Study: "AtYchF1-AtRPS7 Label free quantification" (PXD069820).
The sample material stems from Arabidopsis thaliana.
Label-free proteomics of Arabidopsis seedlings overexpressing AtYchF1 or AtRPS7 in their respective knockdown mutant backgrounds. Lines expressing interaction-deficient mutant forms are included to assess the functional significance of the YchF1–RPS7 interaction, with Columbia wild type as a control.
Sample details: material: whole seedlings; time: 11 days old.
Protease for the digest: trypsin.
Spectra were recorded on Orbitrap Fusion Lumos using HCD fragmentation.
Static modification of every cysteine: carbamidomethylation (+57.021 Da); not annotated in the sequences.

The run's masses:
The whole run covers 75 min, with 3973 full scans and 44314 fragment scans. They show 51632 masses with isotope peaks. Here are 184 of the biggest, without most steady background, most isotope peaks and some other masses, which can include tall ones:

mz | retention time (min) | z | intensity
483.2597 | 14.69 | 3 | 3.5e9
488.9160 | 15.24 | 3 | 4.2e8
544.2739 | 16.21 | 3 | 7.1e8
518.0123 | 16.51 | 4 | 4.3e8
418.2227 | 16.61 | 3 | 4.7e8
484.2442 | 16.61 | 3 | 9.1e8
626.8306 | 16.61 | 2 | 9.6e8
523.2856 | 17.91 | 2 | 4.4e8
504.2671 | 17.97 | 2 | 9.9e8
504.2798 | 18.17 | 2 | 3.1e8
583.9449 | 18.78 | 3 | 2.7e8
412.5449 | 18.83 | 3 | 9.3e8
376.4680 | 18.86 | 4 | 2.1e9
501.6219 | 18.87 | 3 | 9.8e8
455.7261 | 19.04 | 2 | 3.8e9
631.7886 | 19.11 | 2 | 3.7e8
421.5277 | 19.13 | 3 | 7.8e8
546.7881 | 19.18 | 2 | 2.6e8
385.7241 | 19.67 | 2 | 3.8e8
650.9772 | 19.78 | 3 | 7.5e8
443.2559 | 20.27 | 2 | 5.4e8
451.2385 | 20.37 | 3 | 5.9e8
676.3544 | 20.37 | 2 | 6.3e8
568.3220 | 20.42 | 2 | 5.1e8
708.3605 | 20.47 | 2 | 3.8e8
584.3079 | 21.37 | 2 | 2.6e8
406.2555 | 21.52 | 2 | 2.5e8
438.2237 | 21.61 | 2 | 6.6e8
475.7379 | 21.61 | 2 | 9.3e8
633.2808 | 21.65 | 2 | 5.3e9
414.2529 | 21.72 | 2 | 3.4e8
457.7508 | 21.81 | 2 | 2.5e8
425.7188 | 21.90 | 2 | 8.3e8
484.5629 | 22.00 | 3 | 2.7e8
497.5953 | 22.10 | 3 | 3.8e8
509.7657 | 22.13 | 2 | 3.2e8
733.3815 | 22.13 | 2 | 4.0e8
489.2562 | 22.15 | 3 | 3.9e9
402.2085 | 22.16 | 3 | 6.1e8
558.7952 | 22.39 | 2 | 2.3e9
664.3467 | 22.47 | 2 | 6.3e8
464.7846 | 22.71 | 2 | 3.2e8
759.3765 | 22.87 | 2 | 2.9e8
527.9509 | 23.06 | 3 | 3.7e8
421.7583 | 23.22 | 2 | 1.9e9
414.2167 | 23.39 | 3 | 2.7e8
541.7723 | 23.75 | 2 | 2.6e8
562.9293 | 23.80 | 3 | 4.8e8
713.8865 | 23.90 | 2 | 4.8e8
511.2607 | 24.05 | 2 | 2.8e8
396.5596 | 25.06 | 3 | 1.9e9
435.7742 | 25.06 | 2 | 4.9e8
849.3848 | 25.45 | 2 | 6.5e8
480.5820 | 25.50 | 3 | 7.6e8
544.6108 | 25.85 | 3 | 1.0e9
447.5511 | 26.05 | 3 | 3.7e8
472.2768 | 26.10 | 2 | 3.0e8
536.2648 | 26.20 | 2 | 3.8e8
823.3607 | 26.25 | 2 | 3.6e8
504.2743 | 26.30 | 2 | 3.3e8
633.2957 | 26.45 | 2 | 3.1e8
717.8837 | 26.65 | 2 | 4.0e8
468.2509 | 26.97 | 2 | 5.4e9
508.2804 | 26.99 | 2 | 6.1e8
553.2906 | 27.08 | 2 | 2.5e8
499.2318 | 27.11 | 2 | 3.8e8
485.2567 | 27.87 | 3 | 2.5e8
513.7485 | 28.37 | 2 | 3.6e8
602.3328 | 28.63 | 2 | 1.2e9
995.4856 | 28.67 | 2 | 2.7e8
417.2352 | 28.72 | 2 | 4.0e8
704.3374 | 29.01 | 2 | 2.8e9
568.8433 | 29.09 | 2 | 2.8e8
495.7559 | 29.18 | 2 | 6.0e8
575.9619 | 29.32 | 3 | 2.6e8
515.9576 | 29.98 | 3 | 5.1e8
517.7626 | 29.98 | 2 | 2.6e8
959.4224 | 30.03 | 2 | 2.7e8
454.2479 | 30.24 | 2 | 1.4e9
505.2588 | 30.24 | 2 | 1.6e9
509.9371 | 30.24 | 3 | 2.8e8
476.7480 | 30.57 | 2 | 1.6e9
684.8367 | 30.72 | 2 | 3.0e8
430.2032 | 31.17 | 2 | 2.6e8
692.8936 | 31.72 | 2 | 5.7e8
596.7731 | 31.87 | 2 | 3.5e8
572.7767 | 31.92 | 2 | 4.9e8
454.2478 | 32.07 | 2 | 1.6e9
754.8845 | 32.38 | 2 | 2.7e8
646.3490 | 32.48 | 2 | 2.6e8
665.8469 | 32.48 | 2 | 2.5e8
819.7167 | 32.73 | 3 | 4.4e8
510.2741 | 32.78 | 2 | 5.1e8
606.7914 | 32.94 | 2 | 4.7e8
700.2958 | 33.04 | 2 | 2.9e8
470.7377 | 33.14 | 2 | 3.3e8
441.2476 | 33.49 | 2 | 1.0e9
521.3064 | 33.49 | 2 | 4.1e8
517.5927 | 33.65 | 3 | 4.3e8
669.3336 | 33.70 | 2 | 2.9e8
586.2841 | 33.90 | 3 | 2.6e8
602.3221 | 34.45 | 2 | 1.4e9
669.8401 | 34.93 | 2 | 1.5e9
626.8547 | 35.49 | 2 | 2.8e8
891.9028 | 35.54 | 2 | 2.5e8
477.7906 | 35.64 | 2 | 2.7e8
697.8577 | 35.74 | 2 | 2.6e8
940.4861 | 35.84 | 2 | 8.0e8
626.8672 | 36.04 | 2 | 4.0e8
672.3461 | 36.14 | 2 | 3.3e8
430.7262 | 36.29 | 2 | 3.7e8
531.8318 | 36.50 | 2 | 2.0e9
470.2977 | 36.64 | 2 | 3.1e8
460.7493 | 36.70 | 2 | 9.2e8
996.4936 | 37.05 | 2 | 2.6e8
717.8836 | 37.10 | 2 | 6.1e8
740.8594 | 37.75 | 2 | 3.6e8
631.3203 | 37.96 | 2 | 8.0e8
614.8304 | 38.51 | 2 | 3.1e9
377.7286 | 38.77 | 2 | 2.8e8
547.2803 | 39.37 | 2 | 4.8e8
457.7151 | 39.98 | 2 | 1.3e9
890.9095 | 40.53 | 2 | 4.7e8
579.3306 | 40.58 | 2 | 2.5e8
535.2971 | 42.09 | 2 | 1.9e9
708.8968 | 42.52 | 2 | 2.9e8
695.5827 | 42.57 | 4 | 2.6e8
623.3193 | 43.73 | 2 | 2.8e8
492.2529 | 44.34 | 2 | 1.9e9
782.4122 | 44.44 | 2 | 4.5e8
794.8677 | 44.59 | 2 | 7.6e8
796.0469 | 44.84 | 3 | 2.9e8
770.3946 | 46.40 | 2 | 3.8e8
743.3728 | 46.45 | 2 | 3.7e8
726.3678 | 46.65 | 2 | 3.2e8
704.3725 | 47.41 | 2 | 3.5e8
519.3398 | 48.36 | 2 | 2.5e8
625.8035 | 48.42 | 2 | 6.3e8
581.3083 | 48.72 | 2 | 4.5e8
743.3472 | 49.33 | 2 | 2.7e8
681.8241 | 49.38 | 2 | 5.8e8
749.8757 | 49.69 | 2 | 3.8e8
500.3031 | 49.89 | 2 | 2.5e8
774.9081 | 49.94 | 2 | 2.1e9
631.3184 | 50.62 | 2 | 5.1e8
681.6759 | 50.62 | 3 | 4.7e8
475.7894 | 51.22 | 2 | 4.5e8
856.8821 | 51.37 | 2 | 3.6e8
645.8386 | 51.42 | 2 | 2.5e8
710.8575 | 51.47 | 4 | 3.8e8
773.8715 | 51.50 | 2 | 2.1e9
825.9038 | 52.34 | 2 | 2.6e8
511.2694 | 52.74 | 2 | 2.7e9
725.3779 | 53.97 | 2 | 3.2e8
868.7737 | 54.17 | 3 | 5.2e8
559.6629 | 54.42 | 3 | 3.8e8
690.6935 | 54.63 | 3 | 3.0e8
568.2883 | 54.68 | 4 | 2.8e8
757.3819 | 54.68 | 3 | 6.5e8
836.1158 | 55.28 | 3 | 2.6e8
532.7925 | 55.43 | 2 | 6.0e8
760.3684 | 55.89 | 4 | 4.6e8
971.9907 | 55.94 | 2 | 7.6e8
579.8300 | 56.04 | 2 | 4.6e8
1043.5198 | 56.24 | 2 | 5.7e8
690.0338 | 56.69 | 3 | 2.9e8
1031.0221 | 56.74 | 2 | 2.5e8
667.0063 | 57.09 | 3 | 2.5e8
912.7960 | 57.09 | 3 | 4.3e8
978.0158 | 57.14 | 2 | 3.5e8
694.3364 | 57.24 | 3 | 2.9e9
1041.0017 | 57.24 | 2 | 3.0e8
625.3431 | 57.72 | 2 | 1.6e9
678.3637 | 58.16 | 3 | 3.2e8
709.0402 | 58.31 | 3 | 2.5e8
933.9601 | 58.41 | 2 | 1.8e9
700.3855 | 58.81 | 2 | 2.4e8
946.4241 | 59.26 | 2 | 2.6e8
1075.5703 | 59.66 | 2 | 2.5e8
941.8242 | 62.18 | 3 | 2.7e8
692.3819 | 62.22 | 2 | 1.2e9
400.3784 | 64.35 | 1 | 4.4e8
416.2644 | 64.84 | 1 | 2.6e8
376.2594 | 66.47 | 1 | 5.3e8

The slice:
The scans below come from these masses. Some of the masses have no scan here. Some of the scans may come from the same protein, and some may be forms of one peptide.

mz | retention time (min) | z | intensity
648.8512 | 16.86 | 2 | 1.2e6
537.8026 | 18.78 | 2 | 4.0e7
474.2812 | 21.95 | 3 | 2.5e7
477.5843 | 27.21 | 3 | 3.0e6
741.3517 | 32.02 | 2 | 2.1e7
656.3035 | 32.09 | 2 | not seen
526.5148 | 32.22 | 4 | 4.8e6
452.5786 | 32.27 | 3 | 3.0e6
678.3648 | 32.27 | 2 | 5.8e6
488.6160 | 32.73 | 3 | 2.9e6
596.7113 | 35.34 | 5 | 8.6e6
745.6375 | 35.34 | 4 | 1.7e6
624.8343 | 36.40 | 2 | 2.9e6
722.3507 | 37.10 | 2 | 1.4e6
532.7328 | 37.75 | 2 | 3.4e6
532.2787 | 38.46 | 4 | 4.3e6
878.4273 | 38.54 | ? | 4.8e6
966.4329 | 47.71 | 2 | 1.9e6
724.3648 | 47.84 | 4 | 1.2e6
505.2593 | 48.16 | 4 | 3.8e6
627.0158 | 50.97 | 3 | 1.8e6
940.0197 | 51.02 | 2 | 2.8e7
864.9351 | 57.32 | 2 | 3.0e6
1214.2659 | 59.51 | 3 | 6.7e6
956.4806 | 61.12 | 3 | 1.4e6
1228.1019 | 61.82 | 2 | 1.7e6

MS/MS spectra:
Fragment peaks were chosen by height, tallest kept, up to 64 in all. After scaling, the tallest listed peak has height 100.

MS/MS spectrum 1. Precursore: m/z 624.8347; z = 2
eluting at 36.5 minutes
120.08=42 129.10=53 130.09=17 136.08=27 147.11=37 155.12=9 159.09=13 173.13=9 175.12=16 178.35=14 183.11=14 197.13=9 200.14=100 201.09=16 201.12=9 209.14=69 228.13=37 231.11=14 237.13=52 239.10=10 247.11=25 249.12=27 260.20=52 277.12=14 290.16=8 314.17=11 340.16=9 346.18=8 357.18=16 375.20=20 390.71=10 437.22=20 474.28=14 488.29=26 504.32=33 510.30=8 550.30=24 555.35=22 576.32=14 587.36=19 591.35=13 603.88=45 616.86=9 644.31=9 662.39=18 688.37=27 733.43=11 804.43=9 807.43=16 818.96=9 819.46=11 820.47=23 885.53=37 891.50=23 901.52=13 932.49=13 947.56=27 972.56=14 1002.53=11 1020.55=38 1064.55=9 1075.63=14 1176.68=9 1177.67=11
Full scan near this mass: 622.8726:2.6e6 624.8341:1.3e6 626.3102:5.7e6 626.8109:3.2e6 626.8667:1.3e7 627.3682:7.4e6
Explained peaks: 120.08 is imm F, 129.10 is y1-H2O, 130.09 is y1-NH3, 147.11 is y1, 249.12 is a2, 277.12 is b2, 375.20 is y4, 488.29 is y5, 587.36 is y6, 644.31 is b6-H2O, 901.52 is y9, 972.56 is y10
Top candidate: EFASNLVLGNGK
Est. probability: 95%
Other contenders: nothing close
Source protein: Subtilisin-like protease SBT5.3 (AIR3, Q9ZSP5)
Probably mixed in: NIEASAASPFLK (2+), giving 228.13 is b2, 260.20 is y2, 357.18 is b3, 504.32 is y4, 591.35 is y5, 733.43 is y7, 820.47 is y8, 891.50 is y9, 1020.55 is y10

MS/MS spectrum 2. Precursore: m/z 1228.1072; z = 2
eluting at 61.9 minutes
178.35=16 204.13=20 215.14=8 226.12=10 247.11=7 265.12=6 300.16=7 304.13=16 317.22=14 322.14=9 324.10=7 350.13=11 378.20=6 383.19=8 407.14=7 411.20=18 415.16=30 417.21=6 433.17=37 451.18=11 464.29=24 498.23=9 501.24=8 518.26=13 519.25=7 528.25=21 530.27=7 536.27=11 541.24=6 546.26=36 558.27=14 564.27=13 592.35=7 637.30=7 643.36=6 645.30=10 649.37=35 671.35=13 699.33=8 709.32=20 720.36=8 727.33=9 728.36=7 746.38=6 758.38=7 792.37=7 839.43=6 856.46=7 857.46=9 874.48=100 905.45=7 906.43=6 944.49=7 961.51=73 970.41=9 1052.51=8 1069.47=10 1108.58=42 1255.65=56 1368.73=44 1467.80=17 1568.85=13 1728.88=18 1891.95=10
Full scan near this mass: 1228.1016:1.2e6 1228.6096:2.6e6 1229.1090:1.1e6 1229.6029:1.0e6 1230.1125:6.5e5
Explained peaks: 204.13 is y2, 215.14 is int(TL), 226.12 is int(PQ), 247.11 is int(YT-H2O), 265.12 is int(YT), 317.22 is y3, 322.14 is a3, 324.10 is int(YC), 350.13 is b3, 378.20 is int(YTL), 411.20 is int(PQGQ), 433.17 is b4-H2O, 451.18 is b4, 464.29 is y4, 536.27 is a5, 546.26 is b5-H2O, 558.27 is int(PQGQF), 564.27 is b5, 592.35 is y5, 649.37 is y6, 671.35 is int(PQGQFL), 699.33 is a6, 709.32 is b6-H2O, 727.33 is b6, 857.46 is y8-NH3, 874.48 is y8, 944.49 is y9-NH3, 961.51 is y9, 970.41 is b8-H2O, 1069.47 is b9-H2O, 1108.58 is y10, 1255.65 is y11, 1368.73 is y12, 1467.80 is y13, 1568.85 is y14, 1728.88 is y15, 1891.95 is y16
Top candidate: EGYTLYCTVLFFSPQGQFLGK
Est. probability: 99%
Other contenders: nothing close
Source protein: Nitrilase 1 (NIT1, P32961)

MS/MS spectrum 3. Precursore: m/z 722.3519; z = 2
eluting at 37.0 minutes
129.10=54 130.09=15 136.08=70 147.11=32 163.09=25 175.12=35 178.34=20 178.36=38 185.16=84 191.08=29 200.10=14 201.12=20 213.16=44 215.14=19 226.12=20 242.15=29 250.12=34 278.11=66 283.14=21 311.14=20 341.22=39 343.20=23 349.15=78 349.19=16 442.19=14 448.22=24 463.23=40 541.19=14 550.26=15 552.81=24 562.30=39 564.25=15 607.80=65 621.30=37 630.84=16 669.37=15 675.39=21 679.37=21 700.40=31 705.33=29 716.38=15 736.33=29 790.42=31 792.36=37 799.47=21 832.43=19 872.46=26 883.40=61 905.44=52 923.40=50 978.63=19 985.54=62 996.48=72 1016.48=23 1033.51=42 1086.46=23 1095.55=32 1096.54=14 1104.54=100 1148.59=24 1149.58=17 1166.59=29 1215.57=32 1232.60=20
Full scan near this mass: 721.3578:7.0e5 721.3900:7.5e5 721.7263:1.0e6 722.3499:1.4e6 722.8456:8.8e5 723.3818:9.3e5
Explained peaks: 136.08 is imm Y, 175.12 is y1, 250.12 is a2, 278.11 is b2, 349.15 is b3, 448.22 is b4, 550.26 is y6, 621.30 is y7, 736.33 is y8, 883.40 is y9, 996.48 is y10, 1095.55 is y11, 1149.58 is y12-NH3, 1166.59 is y12
Top candidate: NYAVIFDAGSSGSR
Est. probability: 90%
Other contenders: nothing close
Source protein: Apyrase 1 (APY1, Q9SQG2) (or a close relative)
Probably mixed in: VLQAQDDIVNAMK (2+), giving 147.11 is y1, 213.16 is b2, 341.22 is b3, 349.19 is y3, 463.23 is y4, 562.30 is y5, 675.39 is y6, 790.42 is y7, 905.44 is y8, 1033.51 is y9, 1104.54 is y10, 1232.60 is y11

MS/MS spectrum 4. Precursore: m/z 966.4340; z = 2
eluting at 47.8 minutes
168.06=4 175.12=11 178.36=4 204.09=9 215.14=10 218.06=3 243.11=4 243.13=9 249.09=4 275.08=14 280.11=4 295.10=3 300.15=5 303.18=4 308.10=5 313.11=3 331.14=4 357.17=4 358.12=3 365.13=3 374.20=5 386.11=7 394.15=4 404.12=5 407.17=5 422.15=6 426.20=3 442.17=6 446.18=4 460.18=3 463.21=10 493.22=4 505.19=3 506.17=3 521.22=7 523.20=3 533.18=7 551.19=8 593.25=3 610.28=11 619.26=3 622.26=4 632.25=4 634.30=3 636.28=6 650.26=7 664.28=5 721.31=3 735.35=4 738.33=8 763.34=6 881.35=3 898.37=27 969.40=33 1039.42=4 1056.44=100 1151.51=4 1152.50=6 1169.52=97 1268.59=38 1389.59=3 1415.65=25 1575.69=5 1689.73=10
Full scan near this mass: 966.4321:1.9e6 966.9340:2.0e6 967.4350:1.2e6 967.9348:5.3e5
Explained peaks: 175.12 is y1, 215.14 is a2, 218.06 is int(GC), 243.13 is b2, 275.08 is int(GGC), 280.11 is int(CF-CO), 300.15 is b3, 303.18 is y2, 308.10 is int(CF), 357.17 is b4, 365.13 is int(GCF), 404.12 is int(EGGC), 407.17 is int(CFV), 422.15 is int(GGCF), 446.18 is y3-NH3, 463.21 is y3, 593.25 is y4-NH3, 610.28 is y4, 636.28 is a6, 664.28 is b6, 721.31 is y5-NH3, 735.35 is a7, 738.33 is y5, 763.34 is b7, 898.37 is y6, 969.40 is y7, 1039.42 is y8-NH3, 1056.44 is y8, 1151.51 is y9-H2O, 1169.52 is y9, 1268.59 is y10, 1415.65 is y11, 1575.69 is y12, 1689.73 is y14
Top candidate: IEGGCFVLSACQFCQR
Est. probability: 99%
Other contenders: nothing close
Source protein: Nitrilase 1 (NIT1, P32961)

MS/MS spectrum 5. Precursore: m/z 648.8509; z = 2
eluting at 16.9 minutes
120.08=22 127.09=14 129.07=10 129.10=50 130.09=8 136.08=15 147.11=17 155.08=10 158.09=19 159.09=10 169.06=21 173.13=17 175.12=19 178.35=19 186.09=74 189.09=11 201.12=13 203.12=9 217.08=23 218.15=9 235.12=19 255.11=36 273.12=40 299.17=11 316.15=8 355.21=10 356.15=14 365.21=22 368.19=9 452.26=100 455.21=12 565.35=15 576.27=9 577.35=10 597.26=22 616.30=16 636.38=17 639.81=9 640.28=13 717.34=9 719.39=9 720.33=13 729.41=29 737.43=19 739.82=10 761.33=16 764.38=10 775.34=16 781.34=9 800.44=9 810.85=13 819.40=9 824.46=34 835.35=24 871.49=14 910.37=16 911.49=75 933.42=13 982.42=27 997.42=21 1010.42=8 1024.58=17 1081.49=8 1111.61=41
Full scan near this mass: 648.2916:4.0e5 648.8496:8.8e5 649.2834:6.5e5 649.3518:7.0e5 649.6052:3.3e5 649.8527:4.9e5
Explained peaks: 129.10 is y1-H2O, 130.09 is y1-NH3, 147.11 is y1, 158.09 is a2, 169.06 is b2-NH3, 186.09 is b2, 189.09 is int(ST), 201.12 is y2-NH3, 218.15 is y2, 235.12 is int(PH), 255.11 is b3-H2O, 273.12 is b3, 355.21 is y3, 368.19 is b4-H2O, 452.26 is y4, 565.35 is y5, 636.38 is y6, 737.43 is y7, 824.46 is y8, 911.49 is y9, 1024.58 is y10, 1111.61 is y11
Top candidate: GQSLSSTALPHAK
Est. probability: 99%
Other contenders: nothing close
Source protein: Subtilisin-like protease SBT5.3 (AIR3, Q9ZSP5)

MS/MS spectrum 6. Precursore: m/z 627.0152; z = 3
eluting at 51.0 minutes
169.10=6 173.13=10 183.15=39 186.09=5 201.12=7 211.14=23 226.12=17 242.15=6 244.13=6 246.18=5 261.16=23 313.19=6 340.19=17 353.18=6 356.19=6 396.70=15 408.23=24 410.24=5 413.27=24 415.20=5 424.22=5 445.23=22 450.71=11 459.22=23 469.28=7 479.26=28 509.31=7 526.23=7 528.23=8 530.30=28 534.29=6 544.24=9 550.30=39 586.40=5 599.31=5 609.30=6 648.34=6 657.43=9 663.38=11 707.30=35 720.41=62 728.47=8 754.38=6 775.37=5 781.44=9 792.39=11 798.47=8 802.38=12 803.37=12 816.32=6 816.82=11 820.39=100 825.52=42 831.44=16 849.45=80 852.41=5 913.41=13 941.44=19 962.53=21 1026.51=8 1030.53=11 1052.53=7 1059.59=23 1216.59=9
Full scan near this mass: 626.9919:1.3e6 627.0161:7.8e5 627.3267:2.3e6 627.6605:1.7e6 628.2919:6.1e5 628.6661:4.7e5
Explained peaks: 356.19 is b4, 413.27 is y9²⁺, 469.28 is b5, 586.40 is y6, 657.43 is y7, 728.47 is y8, 825.52 is y9, 941.44 is b9
Top candidate: VGQAIENNDLPAAGLVLGK
Est. probability: 90%
Other contenders: nothing close
Source protein: Thylakoid lumenal 16.5 kDa protein, chloroplastic (At4g02530, O22773)
Probably mixed in: GDNKEYLPIEGLAAFNK (3+), giving 261.16 is y2, 408.23 is y3, 415.20 is b4, 479.26 is y4, 544.24 is b5, 550.30 is y5, 663.38 is y6, 707.30 is b6, 720.41 is y7, 820.39 is b7, 849.45 is y8, 962.53 is y9, 1030.53 is b9, 1059.59 is y10, 1216.59 is b11

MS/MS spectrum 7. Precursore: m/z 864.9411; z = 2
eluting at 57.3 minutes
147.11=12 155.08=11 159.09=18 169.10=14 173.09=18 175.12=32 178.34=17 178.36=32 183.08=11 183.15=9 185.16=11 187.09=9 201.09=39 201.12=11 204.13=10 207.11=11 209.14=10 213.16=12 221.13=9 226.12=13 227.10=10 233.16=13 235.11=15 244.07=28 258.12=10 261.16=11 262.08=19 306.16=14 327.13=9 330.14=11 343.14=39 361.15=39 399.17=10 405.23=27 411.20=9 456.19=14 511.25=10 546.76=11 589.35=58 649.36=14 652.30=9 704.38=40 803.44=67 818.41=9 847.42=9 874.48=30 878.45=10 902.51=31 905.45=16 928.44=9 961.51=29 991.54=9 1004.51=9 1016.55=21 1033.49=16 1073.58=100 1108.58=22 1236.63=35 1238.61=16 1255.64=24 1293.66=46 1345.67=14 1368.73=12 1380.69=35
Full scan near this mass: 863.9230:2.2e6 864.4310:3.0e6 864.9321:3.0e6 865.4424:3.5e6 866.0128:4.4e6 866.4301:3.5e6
Relative to scan 2, this peptide measures about 726.33 Da lighter. The peaks in common include that scan's y2, y6, y8, y9, y10, y11 and y12.
Explained peaks: 147.11 is y1, 204.13 is y2, 244.07 is b2-H2O, 262.08 is b2, 343.14 is b3-H2O, 361.15 is b3, 411.20 is int(PQGQ), 649.36 is y6, 874.48 is y8, 961.51 is y9, 1108.58 is y10, 1238.61 is y11-NH3, 1255.64 is y11, 1368.73 is y12
Top candidate: CTVLFFSPQGQFLGK
Est. probability: 99%
Other contenders: nothing close
Source protein: Nitrilase 1 (NIT1, P32961)

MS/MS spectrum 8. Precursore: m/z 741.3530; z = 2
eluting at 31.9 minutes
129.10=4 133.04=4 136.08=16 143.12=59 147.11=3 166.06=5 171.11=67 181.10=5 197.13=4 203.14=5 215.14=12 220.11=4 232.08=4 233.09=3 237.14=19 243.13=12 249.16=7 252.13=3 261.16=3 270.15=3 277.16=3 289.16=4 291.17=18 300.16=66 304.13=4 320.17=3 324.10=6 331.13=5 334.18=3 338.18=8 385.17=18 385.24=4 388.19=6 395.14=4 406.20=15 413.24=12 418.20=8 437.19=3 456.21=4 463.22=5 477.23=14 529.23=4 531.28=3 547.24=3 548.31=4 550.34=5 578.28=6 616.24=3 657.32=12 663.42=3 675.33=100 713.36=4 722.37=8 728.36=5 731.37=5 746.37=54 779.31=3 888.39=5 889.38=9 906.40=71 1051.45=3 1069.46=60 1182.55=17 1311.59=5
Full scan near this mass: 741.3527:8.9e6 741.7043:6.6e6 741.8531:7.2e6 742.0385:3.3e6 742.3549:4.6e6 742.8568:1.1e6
Explained peaks: 129.10 is y1-H2O, 133.04 is imm C(cam), 136.08 is imm Y, 143.12 is a2, 147.11 is y1, 171.11 is b2, 215.14 is int(IE-CO), 232.08 is int(CA), 243.13 is int(IE), 249.16 is int(LY-CO), 252.13 is int(APT-H2O), 270.15 is int(APT), 277.16 is int(LY), 291.17 is y3, 300.16 is b3, 324.10 is int(YC), 331.13 is int(ADGS), 385.17 is int(PTAD), 385.24 is a4, 388.19 is y4-H2O, 395.14 is int(YCA), 406.20 is y4, 413.24 is b4, 437.19 is int(LYC), 477.23 is y5, 529.23 is int(PTADGS), 578.28 is y6, 657.32 is y7-H2O, 675.33 is y7, 728.36 is y8-H2O, 746.37 is y8, 888.39 is y9-H2O, 889.38 is y9-NH3, 906.40 is y9, 1051.45 is y10-H2O, 1069.46 is y10, 1182.55 is y11, 1311.59 is y12
Top candidate: GIELYCAPTADGSK
Est. probability: 99%
Other contenders: nothing close
Source protein: Nitrilase 1 (NIT1, P32961) (or a close relative)

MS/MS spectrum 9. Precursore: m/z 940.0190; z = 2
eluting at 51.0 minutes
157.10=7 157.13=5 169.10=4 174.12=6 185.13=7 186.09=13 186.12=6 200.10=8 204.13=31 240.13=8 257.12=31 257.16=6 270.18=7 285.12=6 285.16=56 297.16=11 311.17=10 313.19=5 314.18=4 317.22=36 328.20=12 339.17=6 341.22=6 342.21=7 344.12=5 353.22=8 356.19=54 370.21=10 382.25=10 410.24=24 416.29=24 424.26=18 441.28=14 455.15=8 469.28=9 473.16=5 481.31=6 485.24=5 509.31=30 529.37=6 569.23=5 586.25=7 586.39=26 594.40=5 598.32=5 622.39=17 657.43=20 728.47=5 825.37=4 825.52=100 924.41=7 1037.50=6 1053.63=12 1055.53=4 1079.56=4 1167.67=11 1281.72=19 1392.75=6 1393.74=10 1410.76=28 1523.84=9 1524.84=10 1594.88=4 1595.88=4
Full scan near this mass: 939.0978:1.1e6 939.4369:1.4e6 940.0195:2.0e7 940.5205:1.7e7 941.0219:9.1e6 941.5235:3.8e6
Same neutral mass as scan 6, at another charge and at about the same time. The peaks in common include that scan's b4, b5, y6, y7, y8 and y9.
Explained peaks: 157.10 is b2, 157.13 is int(AI-CO), 169.10 is int(PA), 185.13 is int(AI), 186.09 is int(GQ), 186.12 is y2-H2O, 200.10 is int(QA), 204.13 is y2, 240.13 is int(PAA), 257.12 is int(GQA), 257.16 is a3, 270.18 is int(GLV), 285.16 is b3, 297.16 is int(PAAG), 313.19 is int(QAI), 317.22 is y3, 328.20 is a4, 339.17 is b4-NH3, 341.22 is int(AGLV), 344.12 is int(NND), 353.22 is int(LPAA), 356.19 is b4, 370.21 is int(GQAI), 410.24 is int(PAAGL), 416.29 is y4, 441.28 is a5, 469.28 is b5, 473.16 is int(ENND), 509.31 is int(PAAGLV), 529.37 is y5, 586.39 is y6, 598.32 is b6, 657.43 is y7, 728.47 is y8, 825.52 is y9, 924.41 is b9-NH3, 1037.50 is b10-NH3, 1053.63 is y11, 1167.67 is y12, 1281.72 is y13, 1392.75 is y14-H2O, 1393.74 is y14-NH3, 1410.76 is y14, 1523.84 is y15, 1524.84 is y15 isotope, 1594.88 is y16, 1595.88 is y16 isotope
Top candidate: VGQAIENNDLPAAGLVLGK
Est. probability: 99%
Other contenders: nothing close
Source protein: Thylakoid lumenal 16.5 kDa protein, chloroplastic (At4g02530, O22773)

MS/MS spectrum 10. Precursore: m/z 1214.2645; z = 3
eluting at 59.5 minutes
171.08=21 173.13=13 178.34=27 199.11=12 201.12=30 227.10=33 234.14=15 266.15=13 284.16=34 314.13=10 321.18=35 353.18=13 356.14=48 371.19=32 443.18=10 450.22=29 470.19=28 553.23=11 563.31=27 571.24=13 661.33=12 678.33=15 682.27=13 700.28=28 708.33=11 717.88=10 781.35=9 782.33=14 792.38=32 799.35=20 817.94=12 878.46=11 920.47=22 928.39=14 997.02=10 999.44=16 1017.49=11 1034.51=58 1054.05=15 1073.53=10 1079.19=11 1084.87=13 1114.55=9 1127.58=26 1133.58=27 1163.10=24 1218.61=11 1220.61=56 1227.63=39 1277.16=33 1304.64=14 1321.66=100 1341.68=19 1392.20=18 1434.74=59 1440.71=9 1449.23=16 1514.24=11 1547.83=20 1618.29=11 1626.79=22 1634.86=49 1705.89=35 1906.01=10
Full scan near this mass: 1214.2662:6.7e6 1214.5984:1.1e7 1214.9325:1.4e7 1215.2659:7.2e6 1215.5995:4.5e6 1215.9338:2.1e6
Explained peaks: 173.13 is a2, 199.11 is int(PE-CO), 201.12 is b2, 227.10 is int(PE), 234.14 is y2, 284.16 is b3-H2O, 314.13 is int(SPE), 321.18 is y3, 356.14 is int(PEE), 371.19 is b4-H2O, 443.18 is int(SPEE), 450.22 is y4, 470.19 is int(PEEN), 563.31 is y5, 661.33 is y12²⁺, 678.33 is y6, 700.28 is int(PEENTE), 717.88 is y13²⁺, 792.38 is y7, 817.94 is y15²⁺, 920.47 is y8, 997.02 is y19²⁺, 1017.49 is y9-NH3, 1034.51 is y9, 1054.05 is y20²⁺, 1127.58 is y21²⁺, 1133.58 is y10, 1163.10 is y22²⁺, 1218.61 is y23-H2O²⁺, 1220.61 is y11, 1227.63 is y23²⁺, 1277.16 is y24²⁺, 1304.64 is y12-NH3, 1321.66 is y12, 1341.68 is y25²⁺, 1392.20 is y26²⁺, 1434.74 is y13, 1440.71 is y27-NH3²⁺, 1449.23 is y27²⁺, 1547.83 is y14, 1618.29 is y30-NH3²⁺, 1626.79 is y30²⁺, 1634.86 is y15, 1705.89 is y16, 1906.01 is y18
Top candidate: LSTSPEENTEVEAFNSSLASLITSVNKNDIESSK
Est. probability: 99%
Other contenders: nothing close
Source protein: Thylakoid lumenal 16.5 kDa protein, chloroplastic (At4g02530, O22773)

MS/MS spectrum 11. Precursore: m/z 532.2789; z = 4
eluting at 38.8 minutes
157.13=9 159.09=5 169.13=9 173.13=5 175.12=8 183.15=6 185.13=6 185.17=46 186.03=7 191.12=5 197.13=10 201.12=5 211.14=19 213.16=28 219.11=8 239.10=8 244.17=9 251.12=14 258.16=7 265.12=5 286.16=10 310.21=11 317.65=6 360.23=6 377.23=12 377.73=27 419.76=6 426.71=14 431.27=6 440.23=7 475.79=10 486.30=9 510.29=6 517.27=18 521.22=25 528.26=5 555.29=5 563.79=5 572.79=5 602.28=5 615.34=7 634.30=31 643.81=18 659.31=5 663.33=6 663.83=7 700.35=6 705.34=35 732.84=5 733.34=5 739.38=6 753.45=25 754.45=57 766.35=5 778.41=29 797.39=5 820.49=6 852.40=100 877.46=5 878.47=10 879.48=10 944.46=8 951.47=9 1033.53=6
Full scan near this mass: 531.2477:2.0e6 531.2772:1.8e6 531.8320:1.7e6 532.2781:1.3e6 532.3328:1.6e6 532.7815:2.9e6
Explained peaks: 173.13 is a2, 201.12 is b2, 244.17 is a3, 555.29 is y10-NH3²⁺, 563.79 is y10²⁺, 643.81 is y11²⁺, 700.35 is y12²⁺
Top candidate: ISAAEIAAICQEAGMHAVRK
Est. probability: 60%
Other contenders: anything else, 40%
Source protein: 26S proteasome regulatory subunit 6B homolog (RPT3, Q9SEI4), if the peptide is right

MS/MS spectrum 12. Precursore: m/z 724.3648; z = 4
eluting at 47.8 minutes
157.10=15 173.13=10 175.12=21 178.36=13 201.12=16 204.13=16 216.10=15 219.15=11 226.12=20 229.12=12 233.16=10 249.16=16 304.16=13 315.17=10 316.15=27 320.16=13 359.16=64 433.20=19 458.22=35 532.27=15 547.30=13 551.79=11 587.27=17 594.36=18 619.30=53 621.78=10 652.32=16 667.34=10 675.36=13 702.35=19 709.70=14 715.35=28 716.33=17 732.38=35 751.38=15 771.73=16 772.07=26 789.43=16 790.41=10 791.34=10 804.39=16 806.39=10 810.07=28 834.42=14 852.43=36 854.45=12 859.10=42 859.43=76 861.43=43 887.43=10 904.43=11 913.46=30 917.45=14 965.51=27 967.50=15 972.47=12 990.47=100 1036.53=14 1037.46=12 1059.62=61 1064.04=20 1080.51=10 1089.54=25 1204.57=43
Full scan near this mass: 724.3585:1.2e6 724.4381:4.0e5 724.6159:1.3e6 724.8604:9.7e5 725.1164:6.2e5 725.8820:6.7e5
Explained peaks: 157.10 is b1, 175.12 is y1, 315.17 is int(TVN), 320.16 is b2, 359.16 is int(DSVG), 551.79 is y9²⁺, 652.32 is y5, 709.70 is y18³⁺, 715.35 is b18³⁺, 751.38 is y6, 771.73 is y20³⁺, 772.07 is y20³⁺ isotope, 810.07 is y21³⁺, 834.42 is y7-H2O, 852.43 is y7, 859.10 is y22³⁺, 859.43 is y22³⁺ isotope, 913.46 is y23³⁺, 965.51 is y8, 1064.04 is y18²⁺
Top candidate: [Carbamyl]-LYFDSVGHYSRPDVLHLTVNEHPR
Est. probability: 35%
Other contenders: anything else, 65%
Source protein: Nitrilase 1 (NIT1, P32961), if the peptide is right

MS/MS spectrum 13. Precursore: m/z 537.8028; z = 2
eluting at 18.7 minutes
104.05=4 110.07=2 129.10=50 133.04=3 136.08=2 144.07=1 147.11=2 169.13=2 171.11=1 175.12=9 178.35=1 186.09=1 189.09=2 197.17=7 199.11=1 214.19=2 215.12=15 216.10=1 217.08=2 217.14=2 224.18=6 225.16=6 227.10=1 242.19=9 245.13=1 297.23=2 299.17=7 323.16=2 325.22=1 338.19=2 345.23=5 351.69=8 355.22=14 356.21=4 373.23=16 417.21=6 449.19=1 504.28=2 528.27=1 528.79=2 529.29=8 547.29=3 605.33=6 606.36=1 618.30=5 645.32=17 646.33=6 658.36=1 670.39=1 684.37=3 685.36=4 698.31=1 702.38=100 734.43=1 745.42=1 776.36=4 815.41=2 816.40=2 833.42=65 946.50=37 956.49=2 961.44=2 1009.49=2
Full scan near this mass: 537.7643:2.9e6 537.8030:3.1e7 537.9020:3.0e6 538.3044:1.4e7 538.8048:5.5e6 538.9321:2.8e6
Explained peaks: 104.05 is imm M, 171.11 is int(PT-CO), 175.12 is y1, 189.09 is int(TS), 199.11 is int(PT), 214.19 is a2, 217.14 is int(LM-CO), 224.18 is b2-H2O, 225.16 is b2-NH3, 242.19 is b2, 245.13 is int(LM), 345.23 is a3, 351.69 is y6²⁺, 355.22 is b3-H2O, 356.21 is b3-NH3, 373.23 is b3, 417.21 is y7²⁺, 504.28 is y4, 528.79 is precursor-H2O²⁺, 529.29 is precursor-NH3²⁺, 605.33 is y5, 658.36 is b6, 684.37 is y6-H2O, 685.36 is y6-NH3, 702.38 is y6, 815.41 is y7-H2O, 833.42 is y7, 946.50 is y8
Top candidate: KLMPTSLER
Est. probability: 99%
Other contenders: nothing close
Source protein: Nitrilase 1 (NIT1, P32961) (or a close relative)

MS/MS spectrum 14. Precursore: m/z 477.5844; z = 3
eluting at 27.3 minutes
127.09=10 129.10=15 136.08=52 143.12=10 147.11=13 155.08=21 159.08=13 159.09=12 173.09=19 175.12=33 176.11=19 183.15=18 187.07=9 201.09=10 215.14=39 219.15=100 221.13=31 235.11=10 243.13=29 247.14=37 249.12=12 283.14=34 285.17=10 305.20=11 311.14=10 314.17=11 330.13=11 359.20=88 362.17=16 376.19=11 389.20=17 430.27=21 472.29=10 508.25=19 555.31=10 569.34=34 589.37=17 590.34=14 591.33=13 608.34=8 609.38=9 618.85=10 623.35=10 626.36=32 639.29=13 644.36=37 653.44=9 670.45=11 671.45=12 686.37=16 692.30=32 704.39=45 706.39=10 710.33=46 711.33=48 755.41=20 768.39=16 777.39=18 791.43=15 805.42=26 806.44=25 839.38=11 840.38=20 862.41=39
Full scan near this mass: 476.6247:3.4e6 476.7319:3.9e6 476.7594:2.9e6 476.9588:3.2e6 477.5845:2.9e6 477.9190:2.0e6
Explained peaks: 175.12 is y1, 235.11 is b2, 285.17 is y5²⁺, 359.20 is y3, 472.29 is y4, 569.34 is y5, 626.36 is y6, 692.30 is b6, 862.41 is b8
Top candidate: SFRDEGLGPIPSR
Est. probability: 99%
Other contenders: nothing close
Source protein: Subtilisin-like protease SBT5.3 (AIR3, Q9ZSP5)
Probably mixed in: LEAMGFER (2+), giving 243.13 is b2, 314.17 is b3, 508.25 is y4, 639.29 is y5, 710.33 is y6, 839.38 is y7

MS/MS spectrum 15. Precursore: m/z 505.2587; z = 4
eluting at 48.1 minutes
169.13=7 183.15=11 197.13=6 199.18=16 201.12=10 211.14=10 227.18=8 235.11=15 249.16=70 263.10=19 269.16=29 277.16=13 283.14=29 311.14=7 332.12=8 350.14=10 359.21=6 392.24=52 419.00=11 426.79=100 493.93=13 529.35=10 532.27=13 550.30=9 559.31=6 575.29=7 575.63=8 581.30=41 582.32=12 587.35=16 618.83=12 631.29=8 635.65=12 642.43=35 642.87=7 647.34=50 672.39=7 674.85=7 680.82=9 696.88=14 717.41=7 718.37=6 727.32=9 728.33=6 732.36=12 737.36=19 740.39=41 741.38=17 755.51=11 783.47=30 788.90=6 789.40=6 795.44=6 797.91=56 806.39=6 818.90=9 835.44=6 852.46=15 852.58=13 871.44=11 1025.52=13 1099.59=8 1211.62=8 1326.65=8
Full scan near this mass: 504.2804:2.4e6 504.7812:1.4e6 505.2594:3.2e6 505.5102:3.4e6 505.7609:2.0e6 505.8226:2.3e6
Explained peaks: 249.16 is a2, 269.16 is y2, 277.16 is b2, 332.12 is int(FDS-H2O), 350.14 is int(FDS), 493.93 is y13³⁺, 532.27 is y14³⁺, 550.30 is y9²⁺, 581.30 is y15³⁺, 618.83 is y10²⁺, 635.65 is y16³⁺, 647.34 is y11²⁺, 696.88 is y12²⁺, 740.39 is y13²⁺, 788.90 is y14-H2O²⁺, 789.40 is y14-H2O²⁺ isotope, 797.91 is y14²⁺, 818.90 is b14²⁺, 871.44 is y15²⁺, 1099.59 is y9
Top candidate: LYFDSVGHYSRPDVLHL
Est. probability: 99%
Other contenders: nothing close
Source protein: Nitrilase 1 (NIT1, P32961) (or a close relative)

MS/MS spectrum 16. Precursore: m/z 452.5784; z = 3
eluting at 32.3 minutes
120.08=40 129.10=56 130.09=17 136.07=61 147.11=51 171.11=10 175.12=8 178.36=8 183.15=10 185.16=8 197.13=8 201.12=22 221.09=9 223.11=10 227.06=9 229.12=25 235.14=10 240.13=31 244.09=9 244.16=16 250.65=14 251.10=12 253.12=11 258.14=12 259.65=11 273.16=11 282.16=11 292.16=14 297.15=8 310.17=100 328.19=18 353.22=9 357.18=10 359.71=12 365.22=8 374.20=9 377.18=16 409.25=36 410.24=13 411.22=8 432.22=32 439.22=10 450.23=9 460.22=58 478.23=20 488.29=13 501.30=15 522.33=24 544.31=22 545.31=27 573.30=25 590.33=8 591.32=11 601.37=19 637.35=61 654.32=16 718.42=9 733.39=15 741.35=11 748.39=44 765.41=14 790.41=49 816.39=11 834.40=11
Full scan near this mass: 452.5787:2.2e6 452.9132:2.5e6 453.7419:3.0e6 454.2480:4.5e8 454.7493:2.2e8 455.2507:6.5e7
Explained peaks: 129.10 is y1-H2O, 130.09 is y1-NH3, 136.07 is imm Y, 147.11 is y1, 201.12 is int(DL-CO), 221.09 is int(GY), 229.12 is int(DL), 240.13 is b2-H2O, 244.09 is int(QD), 258.14 is b2, 292.16 is y2-H2O, 297.15 is b3-H2O, 310.17 is y2, 328.19 is int(DLV), 357.18 is int(LQD), 374.20 is y6-H2O²⁺, 409.25 is y3, 450.23 is a4, 460.22 is b4-H2O, 478.23 is b4, 522.33 is y4, 573.30 is b5-H2O, 591.32 is b5, 637.35 is y5, 748.39 is y6-NH3, 765.41 is y6, 816.39 is b7-H2O, 834.40 is b7
Top candidate: EKGYLQDLVYK
Est. probability: 99%
Other contenders: nothing close
Source protein: Thylakoid lumenal 16.5 kDa protein, chloroplastic (At4g02530, O22773)

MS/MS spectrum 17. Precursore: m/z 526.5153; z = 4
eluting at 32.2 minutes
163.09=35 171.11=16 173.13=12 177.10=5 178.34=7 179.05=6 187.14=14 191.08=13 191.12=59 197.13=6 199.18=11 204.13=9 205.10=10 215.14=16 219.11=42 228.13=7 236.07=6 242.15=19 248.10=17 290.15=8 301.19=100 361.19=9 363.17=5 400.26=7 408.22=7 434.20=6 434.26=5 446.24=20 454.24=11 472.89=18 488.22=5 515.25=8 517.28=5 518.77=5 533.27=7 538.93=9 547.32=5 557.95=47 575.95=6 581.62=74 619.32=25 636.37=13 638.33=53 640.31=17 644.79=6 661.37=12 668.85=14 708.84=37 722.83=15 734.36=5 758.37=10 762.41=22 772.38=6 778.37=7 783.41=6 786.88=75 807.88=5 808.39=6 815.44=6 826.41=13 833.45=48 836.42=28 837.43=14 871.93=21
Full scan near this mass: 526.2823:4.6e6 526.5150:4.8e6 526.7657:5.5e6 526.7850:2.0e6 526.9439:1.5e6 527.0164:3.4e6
Explained peaks: 163.09 is a1, 171.11 is int(GL), 191.08 is b1, 228.13 is int(AVG), 242.15 is int(GLA), 248.10 is b2, 361.19 is b3, 454.24 is y7²⁺, 472.89 is y11³⁺, 518.77 is y8²⁺, 557.95 is y14³⁺, 581.62 is y15³⁺, 619.32 is y16³⁺, 638.33 is y17³⁺, 640.31 is y10²⁺, 708.84 is y11²⁺, 758.37 is y12²⁺, 778.37 is y13-NH3²⁺, 786.88 is y13²⁺, 836.42 is y14²⁺, 871.93 is y15²⁺
Top candidate: [Carbamyl]-FGLAVGVHNEEGRDEFRK
Est. probability: 80%
Other contenders: anything else, 20%
Source protein: Nitrilase 1 (NIT1, P32961), if the peptide is right

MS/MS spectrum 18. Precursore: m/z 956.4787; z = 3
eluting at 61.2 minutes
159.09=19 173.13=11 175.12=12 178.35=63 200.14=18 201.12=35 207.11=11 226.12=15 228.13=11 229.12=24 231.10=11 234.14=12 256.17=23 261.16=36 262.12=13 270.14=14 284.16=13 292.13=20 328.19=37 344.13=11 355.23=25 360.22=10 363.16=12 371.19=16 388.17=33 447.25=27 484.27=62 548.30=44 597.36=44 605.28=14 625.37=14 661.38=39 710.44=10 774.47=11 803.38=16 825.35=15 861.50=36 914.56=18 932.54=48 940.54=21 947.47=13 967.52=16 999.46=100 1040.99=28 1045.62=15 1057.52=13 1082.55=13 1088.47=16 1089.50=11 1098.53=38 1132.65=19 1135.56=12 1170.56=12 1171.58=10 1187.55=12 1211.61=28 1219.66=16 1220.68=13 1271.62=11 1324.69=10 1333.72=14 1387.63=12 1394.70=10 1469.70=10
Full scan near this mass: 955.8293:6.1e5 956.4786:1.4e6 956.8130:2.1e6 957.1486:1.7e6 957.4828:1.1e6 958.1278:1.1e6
Compared with scan 10, the neutral mass is about 773.36 Da lighter. The peaks in common include that scan's b2. Moved by the same mass: that scan's y9 to 261.16 (y2 here), y10 to 360.22 (y3 here), y11 to 447.25 (y4 here), y12 to 548.30 (y5 here), y13 to 661.38 (y6 here).
Explained peaks: 173.13 is a2, 201.12 is b2, 261.16 is y2, 284.16 is b3-H2O, 360.22 is y3, 371.19 is b4-H2O, 447.25 is y4, 548.30 is y5, 661.38 is y6, 774.47 is y7, 861.50 is y8, 932.54 is y9, 1045.62 is y10, 1088.47 is b10, 1132.65 is y11, 1187.55 is b11, 1333.72 is y13, 1387.63 is b13
Top candidate: LSTSPEENTEVEAFNSSLASLITSVNK
Est. probability: 99%
Other contenders: nothing close
Source protein: Thylakoid lumenal 16.5 kDa protein, chloroplastic (At4g02530, O22773)

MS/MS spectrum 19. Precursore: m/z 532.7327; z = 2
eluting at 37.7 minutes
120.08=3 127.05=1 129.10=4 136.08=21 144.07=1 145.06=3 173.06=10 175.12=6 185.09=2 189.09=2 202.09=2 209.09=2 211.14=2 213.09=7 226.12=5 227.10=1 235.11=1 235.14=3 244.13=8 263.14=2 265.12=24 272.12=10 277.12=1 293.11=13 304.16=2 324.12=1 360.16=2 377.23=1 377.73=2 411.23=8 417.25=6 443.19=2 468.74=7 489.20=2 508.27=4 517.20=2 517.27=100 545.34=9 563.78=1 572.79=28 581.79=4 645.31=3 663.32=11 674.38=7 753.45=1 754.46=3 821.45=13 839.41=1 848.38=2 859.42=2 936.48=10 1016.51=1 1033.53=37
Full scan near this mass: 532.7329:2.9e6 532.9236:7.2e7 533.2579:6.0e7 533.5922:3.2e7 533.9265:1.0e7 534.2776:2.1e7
Explained peaks: 120.08 is imm F, 129.10 is y1-H2O, 136.08 is imm Y, 189.09 is a2, 848.38 is y6
Top candidate: DTDFEFYK
Est. probability: 40%
Other contenders: anything else, 60%
Source protein: 26S proteasome regulatory subunit 6B homolog (RPT3, Q9SEI4), if the peptide is right

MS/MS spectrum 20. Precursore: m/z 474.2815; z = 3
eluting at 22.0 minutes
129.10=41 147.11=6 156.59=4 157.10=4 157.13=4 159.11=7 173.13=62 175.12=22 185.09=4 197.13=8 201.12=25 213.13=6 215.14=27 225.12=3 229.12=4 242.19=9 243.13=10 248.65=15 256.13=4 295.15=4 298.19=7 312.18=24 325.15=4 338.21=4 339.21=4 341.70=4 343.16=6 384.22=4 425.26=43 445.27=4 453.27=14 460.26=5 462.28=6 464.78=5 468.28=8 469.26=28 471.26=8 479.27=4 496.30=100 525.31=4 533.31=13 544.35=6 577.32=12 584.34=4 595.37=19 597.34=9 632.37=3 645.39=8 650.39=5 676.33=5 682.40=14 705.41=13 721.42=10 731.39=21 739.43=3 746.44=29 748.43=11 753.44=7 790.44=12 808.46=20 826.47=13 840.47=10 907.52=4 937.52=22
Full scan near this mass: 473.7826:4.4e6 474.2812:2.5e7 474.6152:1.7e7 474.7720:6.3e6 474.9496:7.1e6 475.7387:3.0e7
Explained peaks: 156.59 is y2²⁺, 157.10 is int(PS-CO), 175.12 is y1, 185.09 is int(PS), 213.13 is y3²⁺, 215.14 is a2, 225.12 is b2-H2O, 242.19 is int(LK), 243.13 is b2, 248.65 is y4²⁺, 256.13 is int(PSA), 295.15 is y2-NH3, 298.19 is y5²⁺, 312.18 is y2, 338.21 is b3-H2O, 341.70 is y6²⁺, 343.16 is int(PSAS), 384.22 is int(KPSA), 425.26 is y3, 460.26 is y9-H2O²⁺, 468.28 is precursor-H2O³⁺, 469.26 is y9²⁺, 479.27 is y4-NH3, 496.30 is y4, 533.31 is y10²⁺, 595.37 is y5, 650.39 is b6-H2O, 682.40 is y6, 721.42 is b7-H2O, 739.43 is b7, 753.44 is y7, 808.46 is b8-H2O, 826.47 is b8, 840.47 is y8, 907.52 is b9-H2O, 937.52 is y9
Top candidate: ELLKPSASVALHR
Est. probability: 99%
Other contenders: nothing close
Source protein: 26S proteasome regulatory subunit 6B homolog (RPT3, Q9SEI4)

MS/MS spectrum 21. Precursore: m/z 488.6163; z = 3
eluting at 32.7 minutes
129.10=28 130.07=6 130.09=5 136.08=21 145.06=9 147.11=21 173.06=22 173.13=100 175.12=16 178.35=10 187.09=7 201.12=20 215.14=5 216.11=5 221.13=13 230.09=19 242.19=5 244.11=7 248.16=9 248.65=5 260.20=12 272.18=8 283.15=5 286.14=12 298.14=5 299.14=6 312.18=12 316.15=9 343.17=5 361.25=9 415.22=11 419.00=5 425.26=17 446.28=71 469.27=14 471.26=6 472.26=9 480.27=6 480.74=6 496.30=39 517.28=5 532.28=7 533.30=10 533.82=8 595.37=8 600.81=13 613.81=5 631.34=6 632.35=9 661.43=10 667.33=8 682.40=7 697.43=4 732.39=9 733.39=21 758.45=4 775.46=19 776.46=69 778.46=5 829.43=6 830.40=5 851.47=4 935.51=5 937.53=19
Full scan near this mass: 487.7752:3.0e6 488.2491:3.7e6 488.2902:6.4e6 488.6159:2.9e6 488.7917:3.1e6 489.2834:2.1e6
Against scan 20, the neutral mass is about 43.00 Da heavier. Shared peaks include that scan's y2, y3, y4, y4²⁺, y5, y6, y9 and y9²⁺. Shifted by that mass: that scan's b2 to 286.14.
Explained peaks: 145.06 is a1, 173.06 is b1, 175.12 is y1, 248.65 is y4²⁺, 286.14 is b2, 312.18 is y2, 425.26 is y3, 469.27 is y9²⁺, 496.30 is y4, 595.37 is y5, 682.40 is y6, 851.47 is b8-H2O, 937.53 is y9
Top candidate: [Carbamyl]-ELLKPSASVALHR
Est. probability: 85%
Other contenders: anything else, 15%
Source protein: 26S proteasome regulatory subunit 6B homolog (RPT3, Q9SEI4)

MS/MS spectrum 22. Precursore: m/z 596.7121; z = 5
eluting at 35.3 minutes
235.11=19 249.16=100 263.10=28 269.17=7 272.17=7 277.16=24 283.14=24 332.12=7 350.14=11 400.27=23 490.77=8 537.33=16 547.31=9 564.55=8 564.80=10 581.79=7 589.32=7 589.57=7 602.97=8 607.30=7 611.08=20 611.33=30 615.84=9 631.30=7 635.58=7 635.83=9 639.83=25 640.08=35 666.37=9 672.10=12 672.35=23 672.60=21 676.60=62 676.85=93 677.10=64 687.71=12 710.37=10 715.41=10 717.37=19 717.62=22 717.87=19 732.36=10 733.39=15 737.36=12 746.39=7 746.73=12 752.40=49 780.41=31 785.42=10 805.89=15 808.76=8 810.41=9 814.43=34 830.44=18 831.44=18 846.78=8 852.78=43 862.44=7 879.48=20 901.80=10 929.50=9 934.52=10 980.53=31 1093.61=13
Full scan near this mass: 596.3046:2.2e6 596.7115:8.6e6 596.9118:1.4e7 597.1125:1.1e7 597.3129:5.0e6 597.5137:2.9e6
Against scan 15, the neutral mass is about 961.52 Da heavier. Recurring here: scan 15's b2. Shifted by that mass, divided by the ion's charge: that scan's y13³⁺ to 814.43 (y21³⁺ here), y14³⁺ to 852.78 (y22³⁺ here), y15³⁺ to 901.80 (y23³⁺ here).
Explained peaks: 249.16 is a2, 269.17 is y4²⁺, 277.16 is b2, 332.12 is int(FDS-H2O), 350.14 is int(FDS), 400.27 is y3, 490.77 is y8²⁺, 537.33 is y4, 547.31 is y9²⁺, 615.84 is y10²⁺, 666.37 is y5, 687.71 is y17³⁺, 733.39 is y18³⁺, 752.40 is y19³⁺, 780.41 is y6, 785.42 is y20³⁺, 814.43 is y21³⁺, 852.78 is y22³⁺, 879.48 is y7, 901.80 is y23³⁺, 980.53 is y8, 1093.61 is y9
Top candidate: LYFDSVGHYSRPDVLHLTVNEHPRK
Est. probability: 99%
Other contenders: nothing close
Source protein: Nitrilase 1 (NIT1, P32961)

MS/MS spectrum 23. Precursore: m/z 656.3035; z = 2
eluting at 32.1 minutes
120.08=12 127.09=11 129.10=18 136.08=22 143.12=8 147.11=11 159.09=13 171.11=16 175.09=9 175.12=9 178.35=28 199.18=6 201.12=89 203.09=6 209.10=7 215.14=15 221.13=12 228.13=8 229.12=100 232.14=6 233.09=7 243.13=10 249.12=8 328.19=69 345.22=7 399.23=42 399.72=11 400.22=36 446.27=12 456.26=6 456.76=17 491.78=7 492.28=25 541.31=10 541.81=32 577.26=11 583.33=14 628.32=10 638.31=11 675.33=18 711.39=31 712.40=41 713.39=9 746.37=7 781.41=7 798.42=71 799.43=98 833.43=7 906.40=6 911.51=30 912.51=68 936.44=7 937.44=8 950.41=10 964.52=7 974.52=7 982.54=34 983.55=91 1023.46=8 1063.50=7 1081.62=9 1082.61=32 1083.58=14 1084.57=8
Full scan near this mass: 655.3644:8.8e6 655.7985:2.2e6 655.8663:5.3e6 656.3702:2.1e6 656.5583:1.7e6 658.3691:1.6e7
Explained peaks: 129.10 is y1-H2O, 136.08 is imm Y, 147.11 is y1, 215.14 is a2, 243.13 is b2, 675.33 is y7, 746.37 is y8, 906.40 is b8
Top candidate: ELYCAPTADGSK
Est. probability: 45%
Other contenders: anything else, 55%
Source protein: Nitrilase 1 (NIT1, P32961) (or a close relative), if the peptide is right

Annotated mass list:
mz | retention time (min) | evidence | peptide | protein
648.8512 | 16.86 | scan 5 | GQSLSSTALPHAK | AIR3
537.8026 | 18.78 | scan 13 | KLMPTSLER | NIT1 (or a close relative)
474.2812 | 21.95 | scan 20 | ELLKPSASVALHR | RPT3
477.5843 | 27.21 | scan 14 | SFRDEGLGPIPSR | AIR3
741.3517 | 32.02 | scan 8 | GIELYCAPTADGSK | NIT1 (or a close relative)
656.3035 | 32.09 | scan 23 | ELYCAPTADGSK (only a guess) | NIT1 (or a close relative), if the peptide is right
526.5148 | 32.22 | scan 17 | [Carbamyl]-FGLAVGVHNEEGRDEFRK (uncertain) | NIT1, if the peptide is right
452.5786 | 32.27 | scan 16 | EKGYLQDLVYK | At4g02530
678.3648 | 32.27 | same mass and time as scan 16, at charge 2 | EKGYLQDLVYK | At4g02530
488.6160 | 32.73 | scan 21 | [Carbamyl]-ELLKPSASVALHR | RPT3
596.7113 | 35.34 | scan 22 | LYFDSVGHYSRPDVLHLTVNEHPRK | NIT1
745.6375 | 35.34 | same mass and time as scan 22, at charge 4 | LYFDSVGHYSRPDVLHLTVNEHPRK | NIT1
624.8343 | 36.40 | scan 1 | EFASNLVLGNGK | AIR3
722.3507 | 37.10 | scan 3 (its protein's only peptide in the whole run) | NYAVIFDAGSSGSR | APY1 (or a close relative) (rests on one peptide)
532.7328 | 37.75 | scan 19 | DTDFEFYK (only a guess) | RPT3, if the peptide is right
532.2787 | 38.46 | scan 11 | ISAAEIAAICQEAGMHAVRK (uncertain) | RPT3, if the peptide is right
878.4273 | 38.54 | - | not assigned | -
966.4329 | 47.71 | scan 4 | IEGGCFVLSACQFCQR | NIT1
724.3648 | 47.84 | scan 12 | [Carbamyl]-LYFDSVGHYSRPDVLHLTVNEHPR (only a guess) | NIT1, if the peptide is right
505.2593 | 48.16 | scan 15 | LYFDSVGHYSRPDVLHL | NIT1 (or a close relative)
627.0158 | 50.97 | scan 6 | VGQAIENNDLPAAGLVLGK | At4g02530
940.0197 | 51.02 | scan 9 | VGQAIENNDLPAAGLVLGK | At4g02530
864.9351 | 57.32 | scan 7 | CTVLFFSPQGQFLGK | NIT1
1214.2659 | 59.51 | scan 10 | LSTSPEENTEVEAFNSSLASLITSVNKNDIESSK | At4g02530
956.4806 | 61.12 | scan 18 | LSTSPEENTEVEAFNSSLASLITSVNK | At4g02530
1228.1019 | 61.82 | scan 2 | EGYTLYCTVLFFSPQGQFLGK | NIT1

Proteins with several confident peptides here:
- Scans 1, 5 and 14: 3 peptides of Subtilisin-like protease SBT5.3 (AIR3, Q9ZSP5). These scans cover residues 162-174, 355-366 and 370-382 of its 772 residues.
- Scans 2, 4, 7, 8, 13, 15 and 22: 7 peptides of Nitrilase 1 (NIT1, P32961). These scans cover residues 129-149, 152-160, 202-215, 226-241 and 305-329 of its 346 residues. 3 of the peptides could also come from a close relative. Scans 12, 17 and 23 may belong here too.
- Scans 6, 9, 10, 16 and 18: 4 peptides of Thylakoid lumenal 16.5 kDa protein, chloroplastic (At4g02530, O22773). These scans cover residues 108-118, 122-140 and 157-190 of its 216 residues.